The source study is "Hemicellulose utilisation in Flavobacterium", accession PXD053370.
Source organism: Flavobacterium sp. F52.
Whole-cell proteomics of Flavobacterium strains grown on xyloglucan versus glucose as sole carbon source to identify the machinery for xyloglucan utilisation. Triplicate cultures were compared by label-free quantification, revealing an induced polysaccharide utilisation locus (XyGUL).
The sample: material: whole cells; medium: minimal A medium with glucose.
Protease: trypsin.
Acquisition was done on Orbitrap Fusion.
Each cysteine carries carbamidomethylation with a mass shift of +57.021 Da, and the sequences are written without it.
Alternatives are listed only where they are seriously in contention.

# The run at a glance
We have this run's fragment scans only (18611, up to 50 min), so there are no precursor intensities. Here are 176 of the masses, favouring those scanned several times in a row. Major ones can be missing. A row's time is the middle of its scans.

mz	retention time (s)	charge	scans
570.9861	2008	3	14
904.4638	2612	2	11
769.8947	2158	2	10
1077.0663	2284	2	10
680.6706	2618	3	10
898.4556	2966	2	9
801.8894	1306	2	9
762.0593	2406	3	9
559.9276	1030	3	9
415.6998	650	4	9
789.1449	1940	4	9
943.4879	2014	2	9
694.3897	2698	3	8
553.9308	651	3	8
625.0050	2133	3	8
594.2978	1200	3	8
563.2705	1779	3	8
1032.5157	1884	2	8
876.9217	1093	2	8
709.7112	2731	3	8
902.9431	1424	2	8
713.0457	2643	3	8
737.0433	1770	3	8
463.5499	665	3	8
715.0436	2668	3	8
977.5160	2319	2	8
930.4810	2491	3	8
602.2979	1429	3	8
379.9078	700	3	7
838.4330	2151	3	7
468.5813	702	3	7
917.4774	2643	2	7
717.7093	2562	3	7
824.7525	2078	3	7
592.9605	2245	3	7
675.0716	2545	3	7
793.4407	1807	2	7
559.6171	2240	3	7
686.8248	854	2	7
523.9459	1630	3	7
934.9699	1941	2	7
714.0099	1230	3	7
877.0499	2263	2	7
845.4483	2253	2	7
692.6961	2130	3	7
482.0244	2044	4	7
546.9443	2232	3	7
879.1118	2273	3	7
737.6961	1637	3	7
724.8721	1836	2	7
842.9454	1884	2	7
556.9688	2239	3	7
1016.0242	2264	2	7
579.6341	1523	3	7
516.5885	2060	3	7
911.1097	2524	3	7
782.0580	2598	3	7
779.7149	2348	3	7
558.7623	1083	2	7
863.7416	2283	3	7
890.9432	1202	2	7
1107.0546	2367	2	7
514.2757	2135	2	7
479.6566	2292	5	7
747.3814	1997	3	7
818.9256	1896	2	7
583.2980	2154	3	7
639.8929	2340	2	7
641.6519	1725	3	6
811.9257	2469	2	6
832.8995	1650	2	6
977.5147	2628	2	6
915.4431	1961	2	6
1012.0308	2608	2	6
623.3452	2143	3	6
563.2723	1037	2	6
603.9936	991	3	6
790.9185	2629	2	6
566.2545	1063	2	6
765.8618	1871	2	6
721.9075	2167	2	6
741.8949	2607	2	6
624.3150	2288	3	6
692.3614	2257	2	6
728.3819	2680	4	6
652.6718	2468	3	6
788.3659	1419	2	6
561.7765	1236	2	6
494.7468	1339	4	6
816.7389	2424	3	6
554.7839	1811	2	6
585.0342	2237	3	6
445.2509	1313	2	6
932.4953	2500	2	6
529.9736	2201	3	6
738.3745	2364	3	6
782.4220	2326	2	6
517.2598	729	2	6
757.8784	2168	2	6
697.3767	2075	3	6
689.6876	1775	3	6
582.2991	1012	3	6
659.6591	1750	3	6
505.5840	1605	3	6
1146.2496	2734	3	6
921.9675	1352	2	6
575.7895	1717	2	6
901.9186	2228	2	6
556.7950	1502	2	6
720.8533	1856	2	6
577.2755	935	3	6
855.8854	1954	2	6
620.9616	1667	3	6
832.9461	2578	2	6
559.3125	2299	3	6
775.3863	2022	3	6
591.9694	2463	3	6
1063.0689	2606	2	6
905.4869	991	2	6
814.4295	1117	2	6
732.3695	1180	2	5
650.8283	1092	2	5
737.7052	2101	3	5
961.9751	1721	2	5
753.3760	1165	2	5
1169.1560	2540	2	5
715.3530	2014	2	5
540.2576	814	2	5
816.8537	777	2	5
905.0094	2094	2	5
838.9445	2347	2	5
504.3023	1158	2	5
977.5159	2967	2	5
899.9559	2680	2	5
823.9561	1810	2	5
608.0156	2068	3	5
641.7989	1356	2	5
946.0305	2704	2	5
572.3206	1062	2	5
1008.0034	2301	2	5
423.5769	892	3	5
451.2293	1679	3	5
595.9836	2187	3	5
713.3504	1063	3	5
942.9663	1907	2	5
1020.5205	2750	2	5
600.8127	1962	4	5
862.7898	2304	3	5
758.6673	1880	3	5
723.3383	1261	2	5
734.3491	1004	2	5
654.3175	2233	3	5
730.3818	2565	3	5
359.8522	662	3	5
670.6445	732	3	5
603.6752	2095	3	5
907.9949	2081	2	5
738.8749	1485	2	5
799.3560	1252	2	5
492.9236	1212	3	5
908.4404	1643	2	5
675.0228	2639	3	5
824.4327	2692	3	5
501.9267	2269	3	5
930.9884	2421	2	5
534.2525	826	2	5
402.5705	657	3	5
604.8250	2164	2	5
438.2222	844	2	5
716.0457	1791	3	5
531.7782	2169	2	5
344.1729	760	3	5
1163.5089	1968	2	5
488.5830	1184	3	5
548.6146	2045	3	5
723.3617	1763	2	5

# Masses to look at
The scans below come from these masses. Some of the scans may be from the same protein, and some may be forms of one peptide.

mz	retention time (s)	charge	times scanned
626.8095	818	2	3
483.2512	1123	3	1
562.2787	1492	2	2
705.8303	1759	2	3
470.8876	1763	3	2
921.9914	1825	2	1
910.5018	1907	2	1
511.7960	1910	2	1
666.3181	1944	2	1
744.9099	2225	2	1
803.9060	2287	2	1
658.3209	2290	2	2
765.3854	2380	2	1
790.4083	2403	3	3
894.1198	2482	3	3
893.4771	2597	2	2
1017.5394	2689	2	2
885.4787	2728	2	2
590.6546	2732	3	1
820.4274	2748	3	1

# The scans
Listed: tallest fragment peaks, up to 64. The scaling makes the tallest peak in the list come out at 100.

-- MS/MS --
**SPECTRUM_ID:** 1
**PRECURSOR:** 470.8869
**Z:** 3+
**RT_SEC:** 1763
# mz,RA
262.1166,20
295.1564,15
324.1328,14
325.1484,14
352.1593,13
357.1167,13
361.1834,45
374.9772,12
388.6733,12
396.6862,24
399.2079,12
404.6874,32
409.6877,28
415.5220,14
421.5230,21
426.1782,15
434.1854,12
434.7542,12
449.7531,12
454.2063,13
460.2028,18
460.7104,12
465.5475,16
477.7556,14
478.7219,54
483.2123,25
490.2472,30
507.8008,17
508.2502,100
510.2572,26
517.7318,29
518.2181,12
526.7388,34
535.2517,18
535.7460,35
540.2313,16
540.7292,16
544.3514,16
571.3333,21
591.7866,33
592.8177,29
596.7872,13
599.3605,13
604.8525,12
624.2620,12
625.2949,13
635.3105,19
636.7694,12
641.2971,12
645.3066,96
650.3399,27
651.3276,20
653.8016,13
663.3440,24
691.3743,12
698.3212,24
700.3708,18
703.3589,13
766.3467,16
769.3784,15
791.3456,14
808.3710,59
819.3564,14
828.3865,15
Rank 1: NNLNFYHFGER (0.99)
Protein: Fe-S cluster assembly protein SufD (sufD, A0AAC9GIT5, Flavobacterium anhuiense)
Ions assigned: 361.1834: y3+ +GER, 508.2502: y4+ +F, 645.3066: y5+ +H, 808.3710: y6+ +Y, 404.6874: y6++, 535.2517: y8++ +NF, 591.7866: y9++ +L, 766.3467: b6+, 490.2472: y4-H2O+, 791.3456: y6-NH3+, 526.7388: y8-NH3++, 325.1484: b3-NH3+

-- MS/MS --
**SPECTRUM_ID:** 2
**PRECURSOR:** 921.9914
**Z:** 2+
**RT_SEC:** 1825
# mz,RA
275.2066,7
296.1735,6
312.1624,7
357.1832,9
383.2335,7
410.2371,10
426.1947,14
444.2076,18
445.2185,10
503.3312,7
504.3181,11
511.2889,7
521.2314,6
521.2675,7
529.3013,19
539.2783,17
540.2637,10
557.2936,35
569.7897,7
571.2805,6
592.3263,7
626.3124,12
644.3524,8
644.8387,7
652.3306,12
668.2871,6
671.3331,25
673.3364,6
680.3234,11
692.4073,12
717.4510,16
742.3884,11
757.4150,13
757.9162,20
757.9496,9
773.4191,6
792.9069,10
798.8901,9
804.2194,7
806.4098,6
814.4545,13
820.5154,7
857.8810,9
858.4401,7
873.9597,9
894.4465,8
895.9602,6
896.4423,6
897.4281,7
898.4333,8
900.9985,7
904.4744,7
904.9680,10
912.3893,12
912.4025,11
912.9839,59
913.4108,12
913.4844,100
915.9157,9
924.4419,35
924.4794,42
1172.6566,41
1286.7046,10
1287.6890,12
Rank 1: ESLNLNPEQTTLLDKK (0.90)
Ions assigned: 275.2066: y2+ +KK, 717.4510: y6+, 1172.6566: y10+, 1286.7046: y11+ +N, 757.4150: y13++ +NL, 444.2076: b4+, 557.2936: b5+ +L, 671.3331: b6+ +N, 897.4281: b8+ +PE, 529.3013: y9-H2O++, 426.1947: b4-H2O+, 539.2783: b5-H2O+, 540.2637: b5-NH3+, 912.9839: precursor-H2O++, 913.4844: precursor-NH3++, 757.9162: y13++ iso1, 898.4333: b8+ iso1

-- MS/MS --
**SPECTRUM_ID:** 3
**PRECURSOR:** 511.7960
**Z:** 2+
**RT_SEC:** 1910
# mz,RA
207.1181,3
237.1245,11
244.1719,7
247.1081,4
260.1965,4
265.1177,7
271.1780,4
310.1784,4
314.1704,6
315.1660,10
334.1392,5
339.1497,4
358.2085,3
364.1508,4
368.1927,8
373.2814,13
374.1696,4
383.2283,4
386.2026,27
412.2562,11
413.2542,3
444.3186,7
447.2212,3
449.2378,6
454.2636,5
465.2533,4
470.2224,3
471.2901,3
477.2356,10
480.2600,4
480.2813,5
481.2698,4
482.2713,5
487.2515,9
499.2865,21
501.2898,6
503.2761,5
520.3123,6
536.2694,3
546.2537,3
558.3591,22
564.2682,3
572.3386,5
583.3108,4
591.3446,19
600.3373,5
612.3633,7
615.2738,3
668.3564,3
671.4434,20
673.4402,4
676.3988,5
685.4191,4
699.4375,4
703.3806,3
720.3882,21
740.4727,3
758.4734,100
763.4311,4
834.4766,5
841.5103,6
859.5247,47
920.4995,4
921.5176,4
Rank 1: YTSLNAILK (0.99)
Protein: Fe-S cluster assembly protein SufD (sufD, A0AAC9GIT5, Flavobacterium anhuiense)
Ions assigned: 260.1965: y2+ +LK, 373.2814: y3+ +I, 444.3186: y4+ +A, 558.3591: y5+ +N, 671.4434: y6+ +L, 758.4734: y7+ +S, 859.5247: y8+ +T, 265.1177: b2+ +YT, 740.4727: y7-H2O+, 841.5103: y8-H2O+, 247.1081: b2-H2O+, 334.1392: b3-H2O+, 447.2212: b4-H2O+, 237.1245: a2+, 315.1660: internal SLN, 386.2026: internal SLNA, 412.2562: internal LNAI

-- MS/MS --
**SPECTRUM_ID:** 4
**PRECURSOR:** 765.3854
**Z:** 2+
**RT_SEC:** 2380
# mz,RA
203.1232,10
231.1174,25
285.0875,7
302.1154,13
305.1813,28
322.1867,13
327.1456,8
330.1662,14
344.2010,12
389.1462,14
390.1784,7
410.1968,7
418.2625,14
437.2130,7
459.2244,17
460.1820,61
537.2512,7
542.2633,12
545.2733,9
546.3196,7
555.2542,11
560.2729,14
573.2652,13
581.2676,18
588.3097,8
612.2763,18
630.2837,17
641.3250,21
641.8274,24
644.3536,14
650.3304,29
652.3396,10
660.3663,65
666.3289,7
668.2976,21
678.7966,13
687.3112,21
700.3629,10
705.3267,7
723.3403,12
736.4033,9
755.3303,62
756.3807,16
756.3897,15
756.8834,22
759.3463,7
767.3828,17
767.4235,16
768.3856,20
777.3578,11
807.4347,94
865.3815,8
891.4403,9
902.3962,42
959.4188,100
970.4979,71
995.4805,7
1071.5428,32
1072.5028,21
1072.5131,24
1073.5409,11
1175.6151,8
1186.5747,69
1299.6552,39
Rank 1: MVIDTYFNQIASK (0.99)
Protein: Fe-S cluster assembly protein SufD (sufD, A0AAC9GIT5, Flavobacterium anhuiense)
Ions assigned: 305.1813: y3+ +ASK, 418.2625: y4+ +I, 546.3196: y5+ +Q, 660.3663: y6+ +N, 807.4347: y7+ +F, 970.4979: y8+ +Y, 1071.5428: y9+ +T, 1186.5747: y10+ +D, 1299.6552: y11+ +I, 650.3304: y11++, 231.1174: b2+ +MV, 344.2010: b3+ +I, 459.2244: b4+ +D, 560.2729: b5+ +T, 723.3403: b6+ +Y, 641.3250: y11-H2O++, 542.2633: b5-H2O+, 705.3267: b6-H2O+, 203.1232: a2+, 756.3807: precursor-H2O++, 330.1662: internal IDT, 390.1784: internal FNQ, 641.8274: y11-H2O++ iso1, 756.8834: precursor-H2O++ iso1

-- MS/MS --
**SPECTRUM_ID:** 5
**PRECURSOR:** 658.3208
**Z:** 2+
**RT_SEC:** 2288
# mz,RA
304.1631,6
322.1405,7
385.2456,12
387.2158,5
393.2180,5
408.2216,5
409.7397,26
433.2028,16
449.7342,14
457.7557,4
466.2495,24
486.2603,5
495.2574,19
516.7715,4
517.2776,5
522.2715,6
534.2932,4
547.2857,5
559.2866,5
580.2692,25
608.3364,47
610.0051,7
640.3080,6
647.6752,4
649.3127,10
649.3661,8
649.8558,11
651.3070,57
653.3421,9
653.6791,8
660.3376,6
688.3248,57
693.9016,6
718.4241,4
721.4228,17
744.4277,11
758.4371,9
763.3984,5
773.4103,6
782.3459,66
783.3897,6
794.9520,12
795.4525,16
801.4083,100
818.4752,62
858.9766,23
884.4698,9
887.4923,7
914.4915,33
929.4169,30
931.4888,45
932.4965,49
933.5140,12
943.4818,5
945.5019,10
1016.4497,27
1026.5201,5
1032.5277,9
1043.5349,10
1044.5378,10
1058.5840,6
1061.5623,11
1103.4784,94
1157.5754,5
Rank 1: LVSSFMAFEER (0.99)
Protein: Fe-S cluster assembly protein SufD (sufD, A0AAC9GIT5, Flavobacterium anhuiense)
Ions assigned: 304.1631: y2+ +ER, 433.2028: y3+ +E, 580.2692: y4+ +F, 651.3070: y5+ +A, 782.3459: y6+ +M, 929.4169: y7+ +F, 1016.4497: y8+ +S, 1103.4784: y9+ +S, 534.2932: b5+, 649.3127: precursor-H2O++, 322.1405: internal SSF
Another precursor seems to contribute: KSTAGGGEIIENPILSNFK, charge 3, m/z 659.02; its peaks: 408.2216: y3+, 495.2574: y4+, 608.3364: y5+, 688.3248: b8+, 721.4228: y6+, 801.4083: b9+, 818.4752: y7+, 914.4915: b10+, 1043.5349: b11+, 1061.5623: y9+, 1157.5754: b12+

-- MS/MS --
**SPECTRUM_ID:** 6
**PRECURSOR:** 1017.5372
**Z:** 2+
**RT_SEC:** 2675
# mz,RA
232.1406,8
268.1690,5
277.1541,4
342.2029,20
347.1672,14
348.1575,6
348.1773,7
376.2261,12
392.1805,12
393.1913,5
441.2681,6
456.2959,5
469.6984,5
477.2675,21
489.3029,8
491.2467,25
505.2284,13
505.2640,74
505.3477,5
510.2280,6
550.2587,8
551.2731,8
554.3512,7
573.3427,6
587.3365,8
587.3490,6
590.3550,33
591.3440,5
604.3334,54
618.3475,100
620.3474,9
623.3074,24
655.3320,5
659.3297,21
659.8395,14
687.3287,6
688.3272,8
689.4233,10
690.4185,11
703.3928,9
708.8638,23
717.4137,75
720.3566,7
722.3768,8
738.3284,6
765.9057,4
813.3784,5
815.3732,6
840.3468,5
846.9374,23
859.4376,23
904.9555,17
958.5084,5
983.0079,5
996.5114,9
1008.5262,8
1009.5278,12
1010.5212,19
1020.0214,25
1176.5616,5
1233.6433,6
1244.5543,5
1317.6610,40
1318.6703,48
Rank 1: LLDYIVPDFVHVLYN(+0.98)GR (0.95)
Protein: ATP-dependent transporter SufC (sufC, A0A1G5BKR8, Flavobacterium anhuiense)
Ions assigned: 232.1406: y2+ +GR, 347.1672: y3+ +N(+0.98), 510.2280: y4+ +Y, 623.3074: y5+ +L, 722.3768: y6+ +V, 859.4376: y7+ +H, 958.5084: y8+ +V, 1317.6610: y11+ +PDF, 659.3297: y11++, 708.8638: y12++ +V, 846.9374: y14++ +YI, 342.2029: b3+ +LLD, 505.2640: b4+ +Y, 618.3475: b5+ +I, 717.4137: b6+ +V, 477.2675: a4+, 590.3550: a5+, 689.4233: a6+, 1008.5262: precursor-H2O++, 277.1541: internal YI, 392.1805: internal LDY, 491.2467: internal DYIV, 1318.6703: y11+ iso1

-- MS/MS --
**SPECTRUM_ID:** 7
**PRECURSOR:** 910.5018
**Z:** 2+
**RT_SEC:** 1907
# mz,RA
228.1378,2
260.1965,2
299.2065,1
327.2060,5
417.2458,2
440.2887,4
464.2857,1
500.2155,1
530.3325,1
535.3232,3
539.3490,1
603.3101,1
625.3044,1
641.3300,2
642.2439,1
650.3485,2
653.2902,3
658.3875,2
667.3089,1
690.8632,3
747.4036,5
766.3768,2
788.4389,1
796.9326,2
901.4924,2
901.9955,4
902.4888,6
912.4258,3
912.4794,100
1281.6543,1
Rank 1: NLVIVGENSHVQIIER (0.90)
Protein: Fe-S cluster assembly protein SufD (sufD, A0AAC9GIT5, Flavobacterium anhuiense)
Ions assigned: 417.2458: y3+ +IER, 530.3325: y4+ +I, 658.3875: y5+ +Q, 1281.6543: y11+, 641.3300: y11++, 690.8632: y12++ +V, 747.4036: y13++ +I, 796.9326: y14++ +V, 228.1378: b2+ +NL, 327.2060: b3+ +V, 440.2887: b4+ +I, 539.3490: b5+ +V, 788.4389: y14-NH3++, 299.2065: a3+, 901.4924: precursor-H2O++, 901.9955: precursor-NH3++

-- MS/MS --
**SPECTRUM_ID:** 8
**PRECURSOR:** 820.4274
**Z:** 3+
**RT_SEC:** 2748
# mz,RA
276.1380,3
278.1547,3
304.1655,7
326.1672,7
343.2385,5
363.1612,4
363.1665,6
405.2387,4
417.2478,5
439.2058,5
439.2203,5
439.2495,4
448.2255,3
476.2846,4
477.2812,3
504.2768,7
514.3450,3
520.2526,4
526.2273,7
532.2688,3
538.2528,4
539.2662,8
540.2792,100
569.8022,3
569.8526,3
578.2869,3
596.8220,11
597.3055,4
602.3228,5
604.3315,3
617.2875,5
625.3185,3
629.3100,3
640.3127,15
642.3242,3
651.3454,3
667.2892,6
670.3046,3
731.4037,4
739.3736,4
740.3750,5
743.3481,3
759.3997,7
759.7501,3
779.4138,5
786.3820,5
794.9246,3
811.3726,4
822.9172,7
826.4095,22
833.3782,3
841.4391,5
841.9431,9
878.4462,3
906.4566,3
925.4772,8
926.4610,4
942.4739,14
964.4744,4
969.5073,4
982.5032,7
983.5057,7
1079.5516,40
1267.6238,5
Rank 1: GVFLSFQYPVEIPGVSVTNFMK (0.99)
Protein: ATP-dependent transporter SufC (sufC, A0A1G5BKR8, Flavobacterium anhuiense)
Ions assigned: 278.1547: y2+ +MK, 539.2662: y4+ +NF, 640.3127: y5+ +T, 739.3736: y6+ +V, 826.4095: y7+ +S, 925.4772: y8+ +V, 982.5032: y9+ +G, 1079.5516: y10+ +P, 540.2792: y10++, 596.8220: y11++ +I, 759.3997: y14++ +PVE, 304.1655: b3+ +GVF, 417.2478: b4+ +L, 504.2768: b5+ +S, 651.3454: b6+ +F, 779.4138: b7+ +Q, 942.4739: b8+ +Y, 1267.6238: b11+ +PVE, 964.4744: y9-H2O+, 969.5073: y17-H2O++, 476.2846: a5+, 326.1672: internal PVE, 363.1665: internal SFQ, 526.2273: internal SFQY, 983.5057: y9+ iso1

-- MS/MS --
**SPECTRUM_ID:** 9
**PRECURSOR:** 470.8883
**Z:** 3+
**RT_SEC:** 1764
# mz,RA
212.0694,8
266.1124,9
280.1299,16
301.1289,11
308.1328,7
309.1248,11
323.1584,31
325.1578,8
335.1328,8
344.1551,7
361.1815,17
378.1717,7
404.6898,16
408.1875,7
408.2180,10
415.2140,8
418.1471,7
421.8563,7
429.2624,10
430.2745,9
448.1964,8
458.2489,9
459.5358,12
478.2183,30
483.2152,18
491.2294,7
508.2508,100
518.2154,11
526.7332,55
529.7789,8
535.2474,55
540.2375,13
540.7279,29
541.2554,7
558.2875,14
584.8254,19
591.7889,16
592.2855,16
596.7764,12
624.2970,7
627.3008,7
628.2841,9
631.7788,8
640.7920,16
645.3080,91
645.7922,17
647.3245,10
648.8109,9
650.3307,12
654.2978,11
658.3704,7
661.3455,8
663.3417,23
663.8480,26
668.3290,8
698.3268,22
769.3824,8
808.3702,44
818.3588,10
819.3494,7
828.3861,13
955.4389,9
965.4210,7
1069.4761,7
Same precursor as scan 1 and at about the same time. Recurring here: that scan's y3+, y4+, y5+, y6+, y6++, y8++ and y9++.
Rank 1: NNLNFYHFGER (0.99)
Protein: Fe-S cluster assembly protein SufD (sufD, A0AAC9GIT5, Flavobacterium anhuiense)
Ions assigned: 361.1815: y3+ +GER, 508.2508: y4+ +F, 645.3080: y5+ +H, 323.1584: y5++, 808.3702: y6+ +Y, 404.6898: y6++, 955.4389: y7+ +F, 478.2183: y7++, 1069.4761: y8+ +N, 535.2474: y8++, 591.7889: y9++ +L, 648.8109: y10++ +N, 344.1551: y3-NH3+, 491.2294: y4-NH3+, 627.3008: y5-H2O+, 628.2841: y5-NH3+, 526.7332: y8-NH3++, 212.0694: b2-NH3+, 301.1289: internal YH, 448.1964: internal FYH, 592.2855: y9++ iso1

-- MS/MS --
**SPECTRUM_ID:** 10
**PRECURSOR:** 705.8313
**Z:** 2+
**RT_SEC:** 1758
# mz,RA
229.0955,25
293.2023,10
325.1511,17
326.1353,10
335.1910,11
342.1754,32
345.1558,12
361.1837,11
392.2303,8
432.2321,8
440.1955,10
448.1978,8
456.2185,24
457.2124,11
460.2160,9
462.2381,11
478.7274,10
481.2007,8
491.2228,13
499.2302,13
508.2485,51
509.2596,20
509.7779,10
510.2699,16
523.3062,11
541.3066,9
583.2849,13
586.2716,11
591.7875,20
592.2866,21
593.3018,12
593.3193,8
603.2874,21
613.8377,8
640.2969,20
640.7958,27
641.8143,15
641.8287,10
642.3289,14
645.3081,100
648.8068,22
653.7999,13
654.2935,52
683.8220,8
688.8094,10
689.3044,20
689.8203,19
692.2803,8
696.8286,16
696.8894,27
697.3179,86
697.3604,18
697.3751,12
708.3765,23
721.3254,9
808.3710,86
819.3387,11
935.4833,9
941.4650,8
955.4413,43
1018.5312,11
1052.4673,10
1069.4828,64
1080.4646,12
The same neutral mass as scan 9, at another charge and at about the same time. Shared peaks include scan 9's y3+, y4+, y5+, y6+, y7+, y8+, y9++ and y10++.
Rank 1: NNLNFYHFGER (0.99)
Protein: Fe-S cluster assembly protein SufD (sufD, A0AAC9GIT5, Flavobacterium anhuiense)
Ions assigned: 361.1837: y3+ +GER, 508.2485: y4+ +F, 645.3081: y5+ +H, 808.3710: y6+ +Y, 955.4413: y7+ +F, 1069.4828: y8+ +N, 591.7875: y9++ +L, 648.8068: y10++ +N, 229.0955: b2+ +NN, 342.1754: b3+ +L, 456.2185: b4+ +N, 603.2874: b5+ +F, 491.2228: y4-NH3+, 1052.4673: y8-NH3+, 640.2969: y10-NH3++, 325.1511: b3-NH3+, 696.8286: precursor-H2O++, 697.3179: precursor-NH3++, 448.1978: internal FYH, 592.2866: y9++ iso1, 640.7958: y10-NH3++ iso1

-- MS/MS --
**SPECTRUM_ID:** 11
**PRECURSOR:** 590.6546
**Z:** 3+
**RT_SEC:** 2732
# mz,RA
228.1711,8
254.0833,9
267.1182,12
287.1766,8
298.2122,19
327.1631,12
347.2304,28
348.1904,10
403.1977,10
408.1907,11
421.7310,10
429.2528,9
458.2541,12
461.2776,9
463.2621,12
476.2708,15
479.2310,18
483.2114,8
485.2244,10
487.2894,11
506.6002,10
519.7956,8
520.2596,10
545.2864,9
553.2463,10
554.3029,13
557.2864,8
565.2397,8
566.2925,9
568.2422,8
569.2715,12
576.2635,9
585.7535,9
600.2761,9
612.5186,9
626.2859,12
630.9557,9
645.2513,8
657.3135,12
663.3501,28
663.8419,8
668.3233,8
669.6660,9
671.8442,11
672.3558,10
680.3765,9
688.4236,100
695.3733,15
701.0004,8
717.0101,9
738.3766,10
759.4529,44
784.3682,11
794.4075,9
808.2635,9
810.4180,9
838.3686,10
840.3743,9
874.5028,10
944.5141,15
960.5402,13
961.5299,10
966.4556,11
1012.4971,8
Rank 1: ALLMYAFSNAVIESIK (0.99)
Protein: Fe-S cluster assembly protein SufD (sufD, A0AAC9GIT5, Flavobacterium anhuiense)
Ions assigned: 347.2304: y3+ +SIK, 476.2708: y4+ +E, 688.4236: y6+ +VI, 759.4529: y7+ +A, 960.5402: y9+ +SN, 554.3029: y10++ +F, 298.2122: b3+ +ALL, 429.2528: b4+ +M, 663.3501: b6+ +YA, 810.4180: b7+ +F, 458.2541: y4-H2O+, 479.2310: internal LMYA

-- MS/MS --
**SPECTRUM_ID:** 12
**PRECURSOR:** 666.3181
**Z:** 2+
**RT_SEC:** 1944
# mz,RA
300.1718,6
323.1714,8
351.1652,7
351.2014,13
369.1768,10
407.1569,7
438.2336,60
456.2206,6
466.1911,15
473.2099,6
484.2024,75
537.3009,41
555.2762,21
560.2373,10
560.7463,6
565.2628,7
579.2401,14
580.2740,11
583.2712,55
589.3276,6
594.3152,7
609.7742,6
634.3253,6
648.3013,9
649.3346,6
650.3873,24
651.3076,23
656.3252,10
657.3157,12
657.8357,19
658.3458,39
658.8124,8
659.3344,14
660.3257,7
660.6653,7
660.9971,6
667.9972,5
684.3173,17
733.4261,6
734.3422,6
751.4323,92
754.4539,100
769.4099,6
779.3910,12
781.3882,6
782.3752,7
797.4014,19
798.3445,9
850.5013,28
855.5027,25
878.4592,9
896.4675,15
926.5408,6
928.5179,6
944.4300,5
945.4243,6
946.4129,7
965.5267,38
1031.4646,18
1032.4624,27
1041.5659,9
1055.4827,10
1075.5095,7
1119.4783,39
Compared with scan 5, the neutral mass is about 15.99 Da heavier. The peaks in common include that scan's y4+ and y5+. Shifted by that mass: scan 5's y6+ to 798.3445, y7+ to 945.4243, y8+ to 1032.4624, y9+ to 1119.4783.
Rank 1: LVSSFM(+15.99)AFEER (0.90)
Protein: Fe-S cluster assembly protein SufD (sufD, A0AAC9GIT5, Flavobacterium anhuiense)
Ions assigned: 580.2740: y4+, 651.3076: y5+ +A, 798.3445: y6+ +M(+15.99), 945.4243: y7+ +F, 473.2099: y7++, 1032.4624: y8+ +S, 1119.4783: y9+ +S, 560.2373: y9++, 609.7742: y10++ +V, 1055.4827: y9-CH4SO+, 734.3422: b7-H2O+, 657.3157: precursor-H2O++

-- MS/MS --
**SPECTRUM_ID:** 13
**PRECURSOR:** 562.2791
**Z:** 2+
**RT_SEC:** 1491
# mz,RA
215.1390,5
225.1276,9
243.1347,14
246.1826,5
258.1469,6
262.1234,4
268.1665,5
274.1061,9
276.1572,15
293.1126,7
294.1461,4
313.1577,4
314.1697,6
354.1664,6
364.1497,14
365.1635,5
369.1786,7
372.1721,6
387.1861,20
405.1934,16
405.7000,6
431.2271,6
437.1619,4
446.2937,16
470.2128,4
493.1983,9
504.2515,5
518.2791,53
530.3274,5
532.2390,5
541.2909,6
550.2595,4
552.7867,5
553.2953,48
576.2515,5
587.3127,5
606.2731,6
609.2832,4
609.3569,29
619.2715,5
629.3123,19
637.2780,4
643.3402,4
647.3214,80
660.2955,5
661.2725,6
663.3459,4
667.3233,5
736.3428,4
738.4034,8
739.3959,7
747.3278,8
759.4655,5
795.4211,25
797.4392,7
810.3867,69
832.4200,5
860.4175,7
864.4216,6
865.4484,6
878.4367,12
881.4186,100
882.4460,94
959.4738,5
Rank 1: ELAYELEEK (0.99)
Protein: ATP-dependent transporter SufC (sufC, A0A1G5BKR8, Flavobacterium anhuiense)
Ions assigned: 276.1572: y2+ +EK, 405.1934: y3+ +E, 518.2791: y4+ +L, 647.3214: y5+ +E, 810.3867: y6+ +Y, 405.7000: y6++, 881.4186: y7+ +A, 243.1347: b2+ +EL, 314.1697: b3+ +A, 606.2731: b5+ +YE, 258.1469: y2-H2O+, 387.1861: y3-H2O+, 629.3123: y5-H2O+, 225.1276: b2-H2O+, 215.1390: a2+, 293.1126: internal YE, 354.1664: internal ELE-H2O, 364.1497: internal AYE, 372.1721: internal ELE
Another precursor seems to contribute: QLSGEYSLVK, charge 2, m/z 562.30; its peaks: 446.2937: y4+, 609.3569: y5+, 738.4034: y6+, 795.4211: y7+

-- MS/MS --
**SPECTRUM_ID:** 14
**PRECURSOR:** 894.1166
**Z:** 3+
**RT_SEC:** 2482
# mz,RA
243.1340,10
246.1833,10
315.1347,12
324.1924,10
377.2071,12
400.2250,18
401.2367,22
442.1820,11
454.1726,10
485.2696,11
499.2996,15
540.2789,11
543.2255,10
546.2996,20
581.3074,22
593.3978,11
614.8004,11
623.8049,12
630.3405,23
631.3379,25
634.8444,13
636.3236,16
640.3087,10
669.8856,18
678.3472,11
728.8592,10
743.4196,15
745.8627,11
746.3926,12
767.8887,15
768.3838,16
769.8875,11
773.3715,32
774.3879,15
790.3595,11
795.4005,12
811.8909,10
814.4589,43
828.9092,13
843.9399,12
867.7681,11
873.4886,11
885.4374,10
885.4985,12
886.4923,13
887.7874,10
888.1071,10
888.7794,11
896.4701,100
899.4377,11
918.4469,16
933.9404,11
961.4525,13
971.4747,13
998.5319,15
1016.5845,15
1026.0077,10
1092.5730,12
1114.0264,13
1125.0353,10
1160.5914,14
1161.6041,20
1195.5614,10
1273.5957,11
Rank 1: VADKPIEIMYFSTGNEAALMVQPR (0.90)
Protein: Fe-S cluster assembly protein SufD (sufD, A0AAC9GIT5, Flavobacterium anhuiense)
Ions assigned: 400.2250: y3+ +QPR, 499.2996: y4+ +V, 630.3405: y5+ +M, 743.4196: y6+ +L, 814.4589: y7+ +A, 885.4985: y8+ +A, 377.2071: b7++, 1160.5914: b10+ +IMY, 933.9404: b17++, 1026.0077: b19++ +AL, 678.3472: y13-H2O++, 767.8887: b14-H2O++, 768.3838: b14-NH3++, 888.1071: precursor-H2O+++, 1161.6041: b10+ iso1

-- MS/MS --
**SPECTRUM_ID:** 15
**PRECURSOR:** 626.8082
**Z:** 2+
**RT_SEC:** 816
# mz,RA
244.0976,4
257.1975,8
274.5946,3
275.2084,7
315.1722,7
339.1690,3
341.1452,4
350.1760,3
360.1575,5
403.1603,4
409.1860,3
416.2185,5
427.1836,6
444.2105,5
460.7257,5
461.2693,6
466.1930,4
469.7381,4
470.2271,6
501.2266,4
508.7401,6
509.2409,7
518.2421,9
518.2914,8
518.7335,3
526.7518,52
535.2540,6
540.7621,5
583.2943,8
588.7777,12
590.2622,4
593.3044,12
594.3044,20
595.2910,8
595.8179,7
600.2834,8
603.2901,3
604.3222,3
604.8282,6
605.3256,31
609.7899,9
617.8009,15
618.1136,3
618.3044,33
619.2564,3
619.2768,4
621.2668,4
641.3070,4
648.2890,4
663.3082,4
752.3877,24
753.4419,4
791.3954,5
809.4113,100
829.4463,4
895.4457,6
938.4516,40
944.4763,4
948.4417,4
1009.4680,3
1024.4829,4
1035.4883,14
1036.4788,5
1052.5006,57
Rank 1: SLNEGFSGGEKK (0.99)
Protein: ATP-dependent transporter SufC (sufC, A0A1G5BKR8, Flavobacterium anhuiense)
Ions assigned: 275.2084: y2+ +KK, 461.2693: y4+ +GE, 518.2914: y5+ +G, 605.3256: y6+ +S, 752.3877: y7+ +F, 809.4113: y8+ +G, 938.4516: y9+ +E, 469.7381: y9++, 1052.5006: y10+ +N, 526.7518: y10++, 583.2943: y11++ +L, 315.1722: b3+ +SLN, 444.2105: b4+ +E, 501.2266: b5+ +G, 648.2890: b6+ +F, 257.1975: y2-H2O+, 791.3954: y8-H2O+, 460.7257: y9-H2O++, 1035.4883: y10-NH3+, 518.2421: y10-NH3++, 427.1836: b4-NH3+, 617.8009: precursor-H2O++, 618.3044: precursor-NH3++

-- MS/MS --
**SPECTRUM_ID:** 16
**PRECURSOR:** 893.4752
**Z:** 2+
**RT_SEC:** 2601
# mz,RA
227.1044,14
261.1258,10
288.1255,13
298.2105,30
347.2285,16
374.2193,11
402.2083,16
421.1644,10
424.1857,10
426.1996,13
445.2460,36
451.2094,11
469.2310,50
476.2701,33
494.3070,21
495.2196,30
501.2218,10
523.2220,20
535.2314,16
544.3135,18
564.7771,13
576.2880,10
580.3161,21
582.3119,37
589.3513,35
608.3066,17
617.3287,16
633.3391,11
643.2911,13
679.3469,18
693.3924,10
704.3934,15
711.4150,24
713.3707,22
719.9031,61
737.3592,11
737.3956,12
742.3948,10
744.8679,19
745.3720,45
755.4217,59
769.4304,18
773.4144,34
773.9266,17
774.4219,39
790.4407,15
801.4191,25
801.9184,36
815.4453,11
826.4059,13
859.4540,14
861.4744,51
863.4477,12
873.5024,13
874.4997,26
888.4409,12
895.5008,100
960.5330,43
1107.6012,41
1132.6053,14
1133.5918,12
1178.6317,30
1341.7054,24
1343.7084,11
Relative to scan 11, this peptide measures about 15.99 Da heavier. Shared peaks include that scan's b3+, y3+, y4+ and y9+. Shifted by that mass: scan 11's b4+ to 445.2460, b6+ to 679.3469, b7+ to 826.4059.
Rank 1: ALLM(+15.99)YAFSNAVIESIK (0.99)
Protein: Fe-S cluster assembly protein SufD (sufD, A0AAC9GIT5, Flavobacterium anhuiense)
Ions assigned: 347.2285: y3+ +SIK, 476.2701: y4+ +E, 589.3513: y5+ +I, 873.5024: y8+ +NAV, 960.5330: y9+ +S, 1107.6012: y10+ +F, 1178.6317: y11+ +A, 1341.7054: y12+ +Y, 744.8679: y13++ +M(+15.99), 801.4191: y14++ +L, 298.2105: b3+ +ALL, 445.2460: b4+ +M(+15.99), 608.3066: b5+ +Y, 679.3469: b6+ +A, 826.4059: b7+ +F, 544.3135: b5-CH4SO+, 1133.5918: b11-CH4SO+, 580.3161: a5+, 861.4744: precursor-CH4SO++, 424.1857: internal LM(+15.99)Y, 801.9184: y14++ iso1

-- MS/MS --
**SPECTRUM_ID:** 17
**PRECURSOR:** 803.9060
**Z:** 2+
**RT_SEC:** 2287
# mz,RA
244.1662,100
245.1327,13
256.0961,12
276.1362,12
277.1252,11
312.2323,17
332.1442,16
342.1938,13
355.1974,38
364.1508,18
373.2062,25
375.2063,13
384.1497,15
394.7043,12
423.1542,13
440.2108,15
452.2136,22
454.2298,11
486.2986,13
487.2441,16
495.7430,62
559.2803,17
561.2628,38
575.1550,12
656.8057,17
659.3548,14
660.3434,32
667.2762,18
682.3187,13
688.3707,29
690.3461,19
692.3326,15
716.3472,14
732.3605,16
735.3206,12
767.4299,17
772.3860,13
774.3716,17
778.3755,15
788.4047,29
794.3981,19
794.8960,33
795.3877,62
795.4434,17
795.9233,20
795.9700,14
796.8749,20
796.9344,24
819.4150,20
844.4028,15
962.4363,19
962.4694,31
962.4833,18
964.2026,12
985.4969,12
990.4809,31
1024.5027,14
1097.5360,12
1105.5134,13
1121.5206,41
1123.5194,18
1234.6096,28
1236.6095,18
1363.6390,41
Rank 1: RNEIFQMAMLEPK (0.99)
Protein: ATP-dependent transporter SufC (sufC, A0A1G5BKR8, Flavobacterium anhuiense)
Ions assigned: 244.1662: y2+ +PK, 373.2062: y3+ +E, 486.2986: y4+ +L, 688.3707: y6+ +AM, 819.4150: y7+ +M, 660.3434: b5+, 788.4047: b6+ +Q, 394.7043: b6++, 990.4809: b8+ +MA, 495.7430: b8++, 1121.5206: b9+ +M, 561.2628: b9++, 1234.6096: b10+ +L, 1363.6390: b11+ +E, 682.3187: b11++, 355.1974: y3-H2O+, 962.4833: a8+, 794.8960: precursor-H2O++, 795.3877: precursor-NH3++, 245.1327: internal ML, 276.1362: internal FQ

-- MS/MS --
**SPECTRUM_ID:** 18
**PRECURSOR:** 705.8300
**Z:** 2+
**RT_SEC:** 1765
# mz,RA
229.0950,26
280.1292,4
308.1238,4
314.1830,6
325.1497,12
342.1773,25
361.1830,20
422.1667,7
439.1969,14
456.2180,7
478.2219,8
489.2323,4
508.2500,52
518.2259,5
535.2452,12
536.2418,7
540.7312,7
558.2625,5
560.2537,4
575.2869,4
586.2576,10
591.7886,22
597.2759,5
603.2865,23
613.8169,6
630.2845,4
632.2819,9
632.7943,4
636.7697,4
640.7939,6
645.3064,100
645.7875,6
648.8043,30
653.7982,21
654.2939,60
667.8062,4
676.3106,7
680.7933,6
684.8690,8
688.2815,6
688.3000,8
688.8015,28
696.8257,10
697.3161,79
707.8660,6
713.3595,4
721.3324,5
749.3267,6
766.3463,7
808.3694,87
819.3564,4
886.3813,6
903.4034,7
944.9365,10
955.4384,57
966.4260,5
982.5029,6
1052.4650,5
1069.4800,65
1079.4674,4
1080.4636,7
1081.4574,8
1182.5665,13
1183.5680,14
Same neutral mass as scan 9, in a different charge state and at about the same time. Shared peaks include that scan's y5+, y6+, y7+, y7++, y8+, y8++, y9++ and y10++.
Rank 1: NNLNFYHFGER (0.99)
Protein: Fe-S cluster assembly protein SufD (sufD, A0AAC9GIT5, Flavobacterium anhuiense)
Ions assigned: 361.1830: y3+ +GER, 508.2500: y4+ +F, 645.3064: y5+ +H, 808.3694: y6+ +Y, 955.4384: y7+ +F, 478.2219: y7++, 1069.4800: y8+ +N, 535.2452: y8++, 1182.5665: y9+ +L, 591.7886: y9++, 648.8043: y10++ +N, 229.0950: b2+ +NN, 342.1773: b3+ +L, 456.2180: b4+ +N, 603.2865: b5+ +F, 766.3463: b6+ +Y, 903.4034: b7+ +H, 1052.4650: y8-NH3+, 325.1497: b3-NH3+, 439.1969: b4-NH3+, 586.2576: b5-NH3+, 749.3267: b6-NH3+, 886.3813: b7-NH3+, 314.1830: a3+, 696.8257: precursor-H2O++, 697.3161: precursor-NH3++, 1183.5680: y9+ iso1

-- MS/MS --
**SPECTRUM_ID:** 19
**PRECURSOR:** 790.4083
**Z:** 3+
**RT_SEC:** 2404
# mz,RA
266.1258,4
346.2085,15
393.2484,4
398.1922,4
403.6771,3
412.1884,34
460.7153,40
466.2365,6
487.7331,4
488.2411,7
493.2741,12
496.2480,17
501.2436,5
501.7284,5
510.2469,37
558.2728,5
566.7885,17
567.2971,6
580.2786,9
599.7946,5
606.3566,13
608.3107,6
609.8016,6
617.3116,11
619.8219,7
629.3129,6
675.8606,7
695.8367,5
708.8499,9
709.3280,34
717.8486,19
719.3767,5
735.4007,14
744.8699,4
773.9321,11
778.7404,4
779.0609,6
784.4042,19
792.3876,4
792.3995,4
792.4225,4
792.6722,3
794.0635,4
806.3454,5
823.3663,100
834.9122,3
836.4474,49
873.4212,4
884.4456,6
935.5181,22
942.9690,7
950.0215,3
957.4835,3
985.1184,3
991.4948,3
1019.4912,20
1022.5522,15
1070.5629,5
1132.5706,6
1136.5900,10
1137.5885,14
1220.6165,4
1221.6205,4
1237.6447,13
Rank 1: HQSLNENPVLTNSVTEIFAQK (0.99)
Protein: Fe-S cluster assembly protein SufD (sufD, A0AAC9GIT5, Flavobacterium anhuiense)
Ions assigned: 346.2085: y3+ +AQK, 493.2741: y4+ +F, 606.3566: y5+ +I, 735.4007: y6+ +E, 836.4474: y7+ +T, 935.5181: y8+ +V, 1022.5522: y9+ +S, 1136.5900: y10+ +N, 1237.6447: y11+ +T, 675.8606: y12++ +L, 773.9321: y14++ +PV, 266.1258: b2+ +HQ, 466.2365: b4+ +SL, 580.2786: b5+ +N, 709.3280: b6+ +E, 823.3663: b7+ +N, 412.1884: b7++, 460.7153: b8++ +P, 1019.4912: b9+ +V, 510.2469: b9++, 1132.5706: b10+ +L, 566.7885: b10++, 617.3116: b11++ +T, 717.8486: b13++ +NS, 1220.6165: y11-NH3+, 806.3454: b7-NH3+, 403.6771: b7-NH3++, 501.2436: b9-H2O++, 501.7284: b9-NH3++, 558.2728: b10-NH3++, 608.3107: b11-H2O++, 708.8499: b13-H2O++, 873.4212: b16-H2O++, 991.4948: a9+, 784.4042: precursor-H2O+++, 1137.5885: y10+ iso1, 1221.6205: y11-NH3+ iso1

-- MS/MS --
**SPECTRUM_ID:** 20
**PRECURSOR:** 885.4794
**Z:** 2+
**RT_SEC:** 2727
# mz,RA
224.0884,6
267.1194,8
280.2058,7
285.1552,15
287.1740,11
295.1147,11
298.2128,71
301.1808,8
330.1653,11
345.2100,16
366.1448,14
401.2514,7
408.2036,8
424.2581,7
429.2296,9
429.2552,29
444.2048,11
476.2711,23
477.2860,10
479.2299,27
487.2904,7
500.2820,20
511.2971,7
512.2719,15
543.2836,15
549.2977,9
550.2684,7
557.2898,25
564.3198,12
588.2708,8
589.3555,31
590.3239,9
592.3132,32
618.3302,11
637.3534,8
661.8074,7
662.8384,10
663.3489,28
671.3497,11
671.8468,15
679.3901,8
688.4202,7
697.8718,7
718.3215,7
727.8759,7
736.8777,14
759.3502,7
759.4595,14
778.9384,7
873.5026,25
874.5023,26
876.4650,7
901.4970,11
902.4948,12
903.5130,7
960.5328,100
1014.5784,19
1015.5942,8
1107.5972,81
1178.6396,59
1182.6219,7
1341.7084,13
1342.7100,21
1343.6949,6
Same neutral mass as scan 11, at another charge and at about the same time. The peaks in common include scan 11's b3+, b4+, b6+, y4+, y6+, y7+ and y9+.
Rank 1: ALLMYAFSNAVIESIK (0.99)
Protein: Fe-S cluster assembly protein SufD (sufD, A0AAC9GIT5, Flavobacterium anhuiense)
Ions assigned: 476.2711: y4+, 589.3555: y5+ +I, 688.4202: y6+ +V, 759.4595: y7+ +A, 873.5026: y8+ +N, 960.5328: y9+ +S, 1107.5972: y10+ +F, 1178.6396: y11+ +A, 1341.7084: y12+ +Y, 671.3497: y12++, 736.8777: y13++ +M, 298.2128: b3+ +ALL, 429.2552: b4+ +M, 592.3132: b5+ +Y, 663.3489: b6+ +A, 662.8384: y12-NH3++, 727.8759: y13-H2O++, 280.2058: b3-H2O+, 564.3198: a5+, 876.4650: precursor-H2O++, 285.1552: internal NAV, 330.1653: internal IES, 366.1448: internal MYA, 479.2299: internal LMYA, 671.8468: y12++ iso1, 874.5023: y8+ iso1, 1342.7100: y12+ iso1
Another precursor seems to contribute: SGAIDIVVIDSVAALTPK, charge 2, m/z 885.01; its peaks: 345.2100: y3+, 444.2048: b5+, 557.2898: b6+, 901.4970: y9+, 1014.5784: y10+

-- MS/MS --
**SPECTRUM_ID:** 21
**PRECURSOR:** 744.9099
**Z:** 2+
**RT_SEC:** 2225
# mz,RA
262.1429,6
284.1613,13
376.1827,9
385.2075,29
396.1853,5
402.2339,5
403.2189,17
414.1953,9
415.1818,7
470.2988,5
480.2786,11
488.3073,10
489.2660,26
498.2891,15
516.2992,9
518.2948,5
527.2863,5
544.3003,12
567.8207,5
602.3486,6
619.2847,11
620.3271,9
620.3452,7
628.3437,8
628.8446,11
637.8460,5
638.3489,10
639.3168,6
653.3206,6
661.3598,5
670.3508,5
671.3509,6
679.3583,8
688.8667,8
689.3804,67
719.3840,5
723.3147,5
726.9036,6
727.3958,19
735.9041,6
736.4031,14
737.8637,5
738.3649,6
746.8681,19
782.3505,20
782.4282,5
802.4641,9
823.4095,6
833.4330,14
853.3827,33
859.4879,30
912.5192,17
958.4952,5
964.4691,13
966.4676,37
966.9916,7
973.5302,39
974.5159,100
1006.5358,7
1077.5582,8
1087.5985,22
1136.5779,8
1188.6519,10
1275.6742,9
Rank 1: LTSTLNGISILNDK (0.90)
Protein: Fe-S cluster assembly protein SufD (sufD, A0AAC9GIT5, Flavobacterium anhuiense)
Ions assigned: 262.1429: y2+ +DK, 376.1827: y3+ +N, 489.2660: y4+ +L, 602.3486: y5+ +I, 689.3804: y6+ +S, 802.4641: y7+ +I, 859.4879: y8+ +G, 973.5302: y9+ +N, 637.8460: y12++ +STL, 403.2189: b4+, 516.2992: b5+ +L, 628.8446: y12-H2O++, 284.1613: b3-H2O+, 385.2075: b4-H2O+, 498.2891: b5-H2O+, 488.3073: a5+, 735.9041: precursor-H2O++, 736.4031: precursor-NH3++

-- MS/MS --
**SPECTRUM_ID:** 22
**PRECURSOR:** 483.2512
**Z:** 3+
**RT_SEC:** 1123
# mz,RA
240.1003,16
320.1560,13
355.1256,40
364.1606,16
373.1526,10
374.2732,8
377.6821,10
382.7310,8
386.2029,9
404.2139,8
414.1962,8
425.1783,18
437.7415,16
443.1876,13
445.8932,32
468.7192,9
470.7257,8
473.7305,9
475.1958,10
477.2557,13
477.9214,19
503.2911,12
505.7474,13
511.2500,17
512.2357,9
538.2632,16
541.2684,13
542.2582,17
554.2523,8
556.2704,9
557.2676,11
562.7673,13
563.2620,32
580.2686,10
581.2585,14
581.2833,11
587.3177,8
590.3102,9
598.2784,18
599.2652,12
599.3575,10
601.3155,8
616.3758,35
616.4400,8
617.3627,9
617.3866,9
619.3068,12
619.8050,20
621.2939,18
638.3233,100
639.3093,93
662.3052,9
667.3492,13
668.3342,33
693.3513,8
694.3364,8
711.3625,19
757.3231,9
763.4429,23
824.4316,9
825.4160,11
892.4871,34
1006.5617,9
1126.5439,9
Rank 1: QENAIEFNQVKK (0.90)
Protein: Fe-S cluster assembly protein SufD (sufD, A0AAC9GIT5, Flavobacterium anhuiense)
Ions assigned: 374.2732: y3+ +VKK, 616.3758: y5+ +NQ, 763.4429: y6+ +F, 892.4871: y7+ +E, 503.2911: y8++ +I, 443.1876: b4+, 556.2704: b5+ +I, 437.7415: y7-H2O++, 587.3177: y10-NH3++, 240.1003: b2-H2O+, 355.1256: b3-NH3+, 425.1783: b4-H2O+, 538.2632: b5-H2O+, 477.2557: precursor-H2O+++

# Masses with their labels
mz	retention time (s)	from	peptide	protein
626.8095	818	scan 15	SLNEGFSGGEKK	sufC
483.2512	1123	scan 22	QENAIEFNQVKK	sufD
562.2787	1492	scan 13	ELAYELEEK	sufC
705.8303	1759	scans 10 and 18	NNLNFYHFGER	sufD
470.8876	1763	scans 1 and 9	NNLNFYHFGER	sufD
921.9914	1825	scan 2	ESLNLNPEQTTLLDKK	-
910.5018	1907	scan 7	NLVIVGENSHVQIIER	sufD
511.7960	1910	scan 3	YTSLNAILK	sufD
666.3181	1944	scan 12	LVSSFM(+15.99)AFEER	sufD
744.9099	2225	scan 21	LTSTLNGISILNDK	sufD
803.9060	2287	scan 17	RNEIFQMAMLEPK	sufC
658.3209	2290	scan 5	LVSSFMAFEER	sufD
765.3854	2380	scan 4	MVIDTYFNQIASK	sufD
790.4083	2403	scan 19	HQSLNENPVLTNSVTEIFAQK	sufD
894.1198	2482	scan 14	VADKPIEIMYFSTGNEAALMVQPR	sufD
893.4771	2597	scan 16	ALLM(+15.99)YAFSNAVIESIK	sufD
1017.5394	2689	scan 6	LLDYIVPDFVHVLYN(+0.98)GR	sufC
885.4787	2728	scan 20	ALLMYAFSNAVIESIK	sufD
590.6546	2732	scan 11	ALLMYAFSNAVIESIK	sufD
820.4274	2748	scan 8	GVFLSFQYPVEIPGVSVTNFMK	sufC

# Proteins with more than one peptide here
- Scans 1, 3, 4, 5, 7, 9, 10, 11, 12, 14, 16, 18, 19, 20, 21 and 22: 10 peptides of Fe-S cluster assembly protein SufD (sufD, A0AAC9GIT5, Flavobacterium anhuiense). These scans cover residues 7-17, 50-58, 67-78, 124-136, 161-221, 267-291 and 399-414 of its 438 residues.
- Scans 6, 8, 13, 15 and 17: 5 peptides of ATP-dependent transporter SufC (sufC, A0A1G5BKR8, Flavobacterium anhuiense). These scans cover residues 79-100, 141-165, 207-223 and 231-239 of its 248 residues.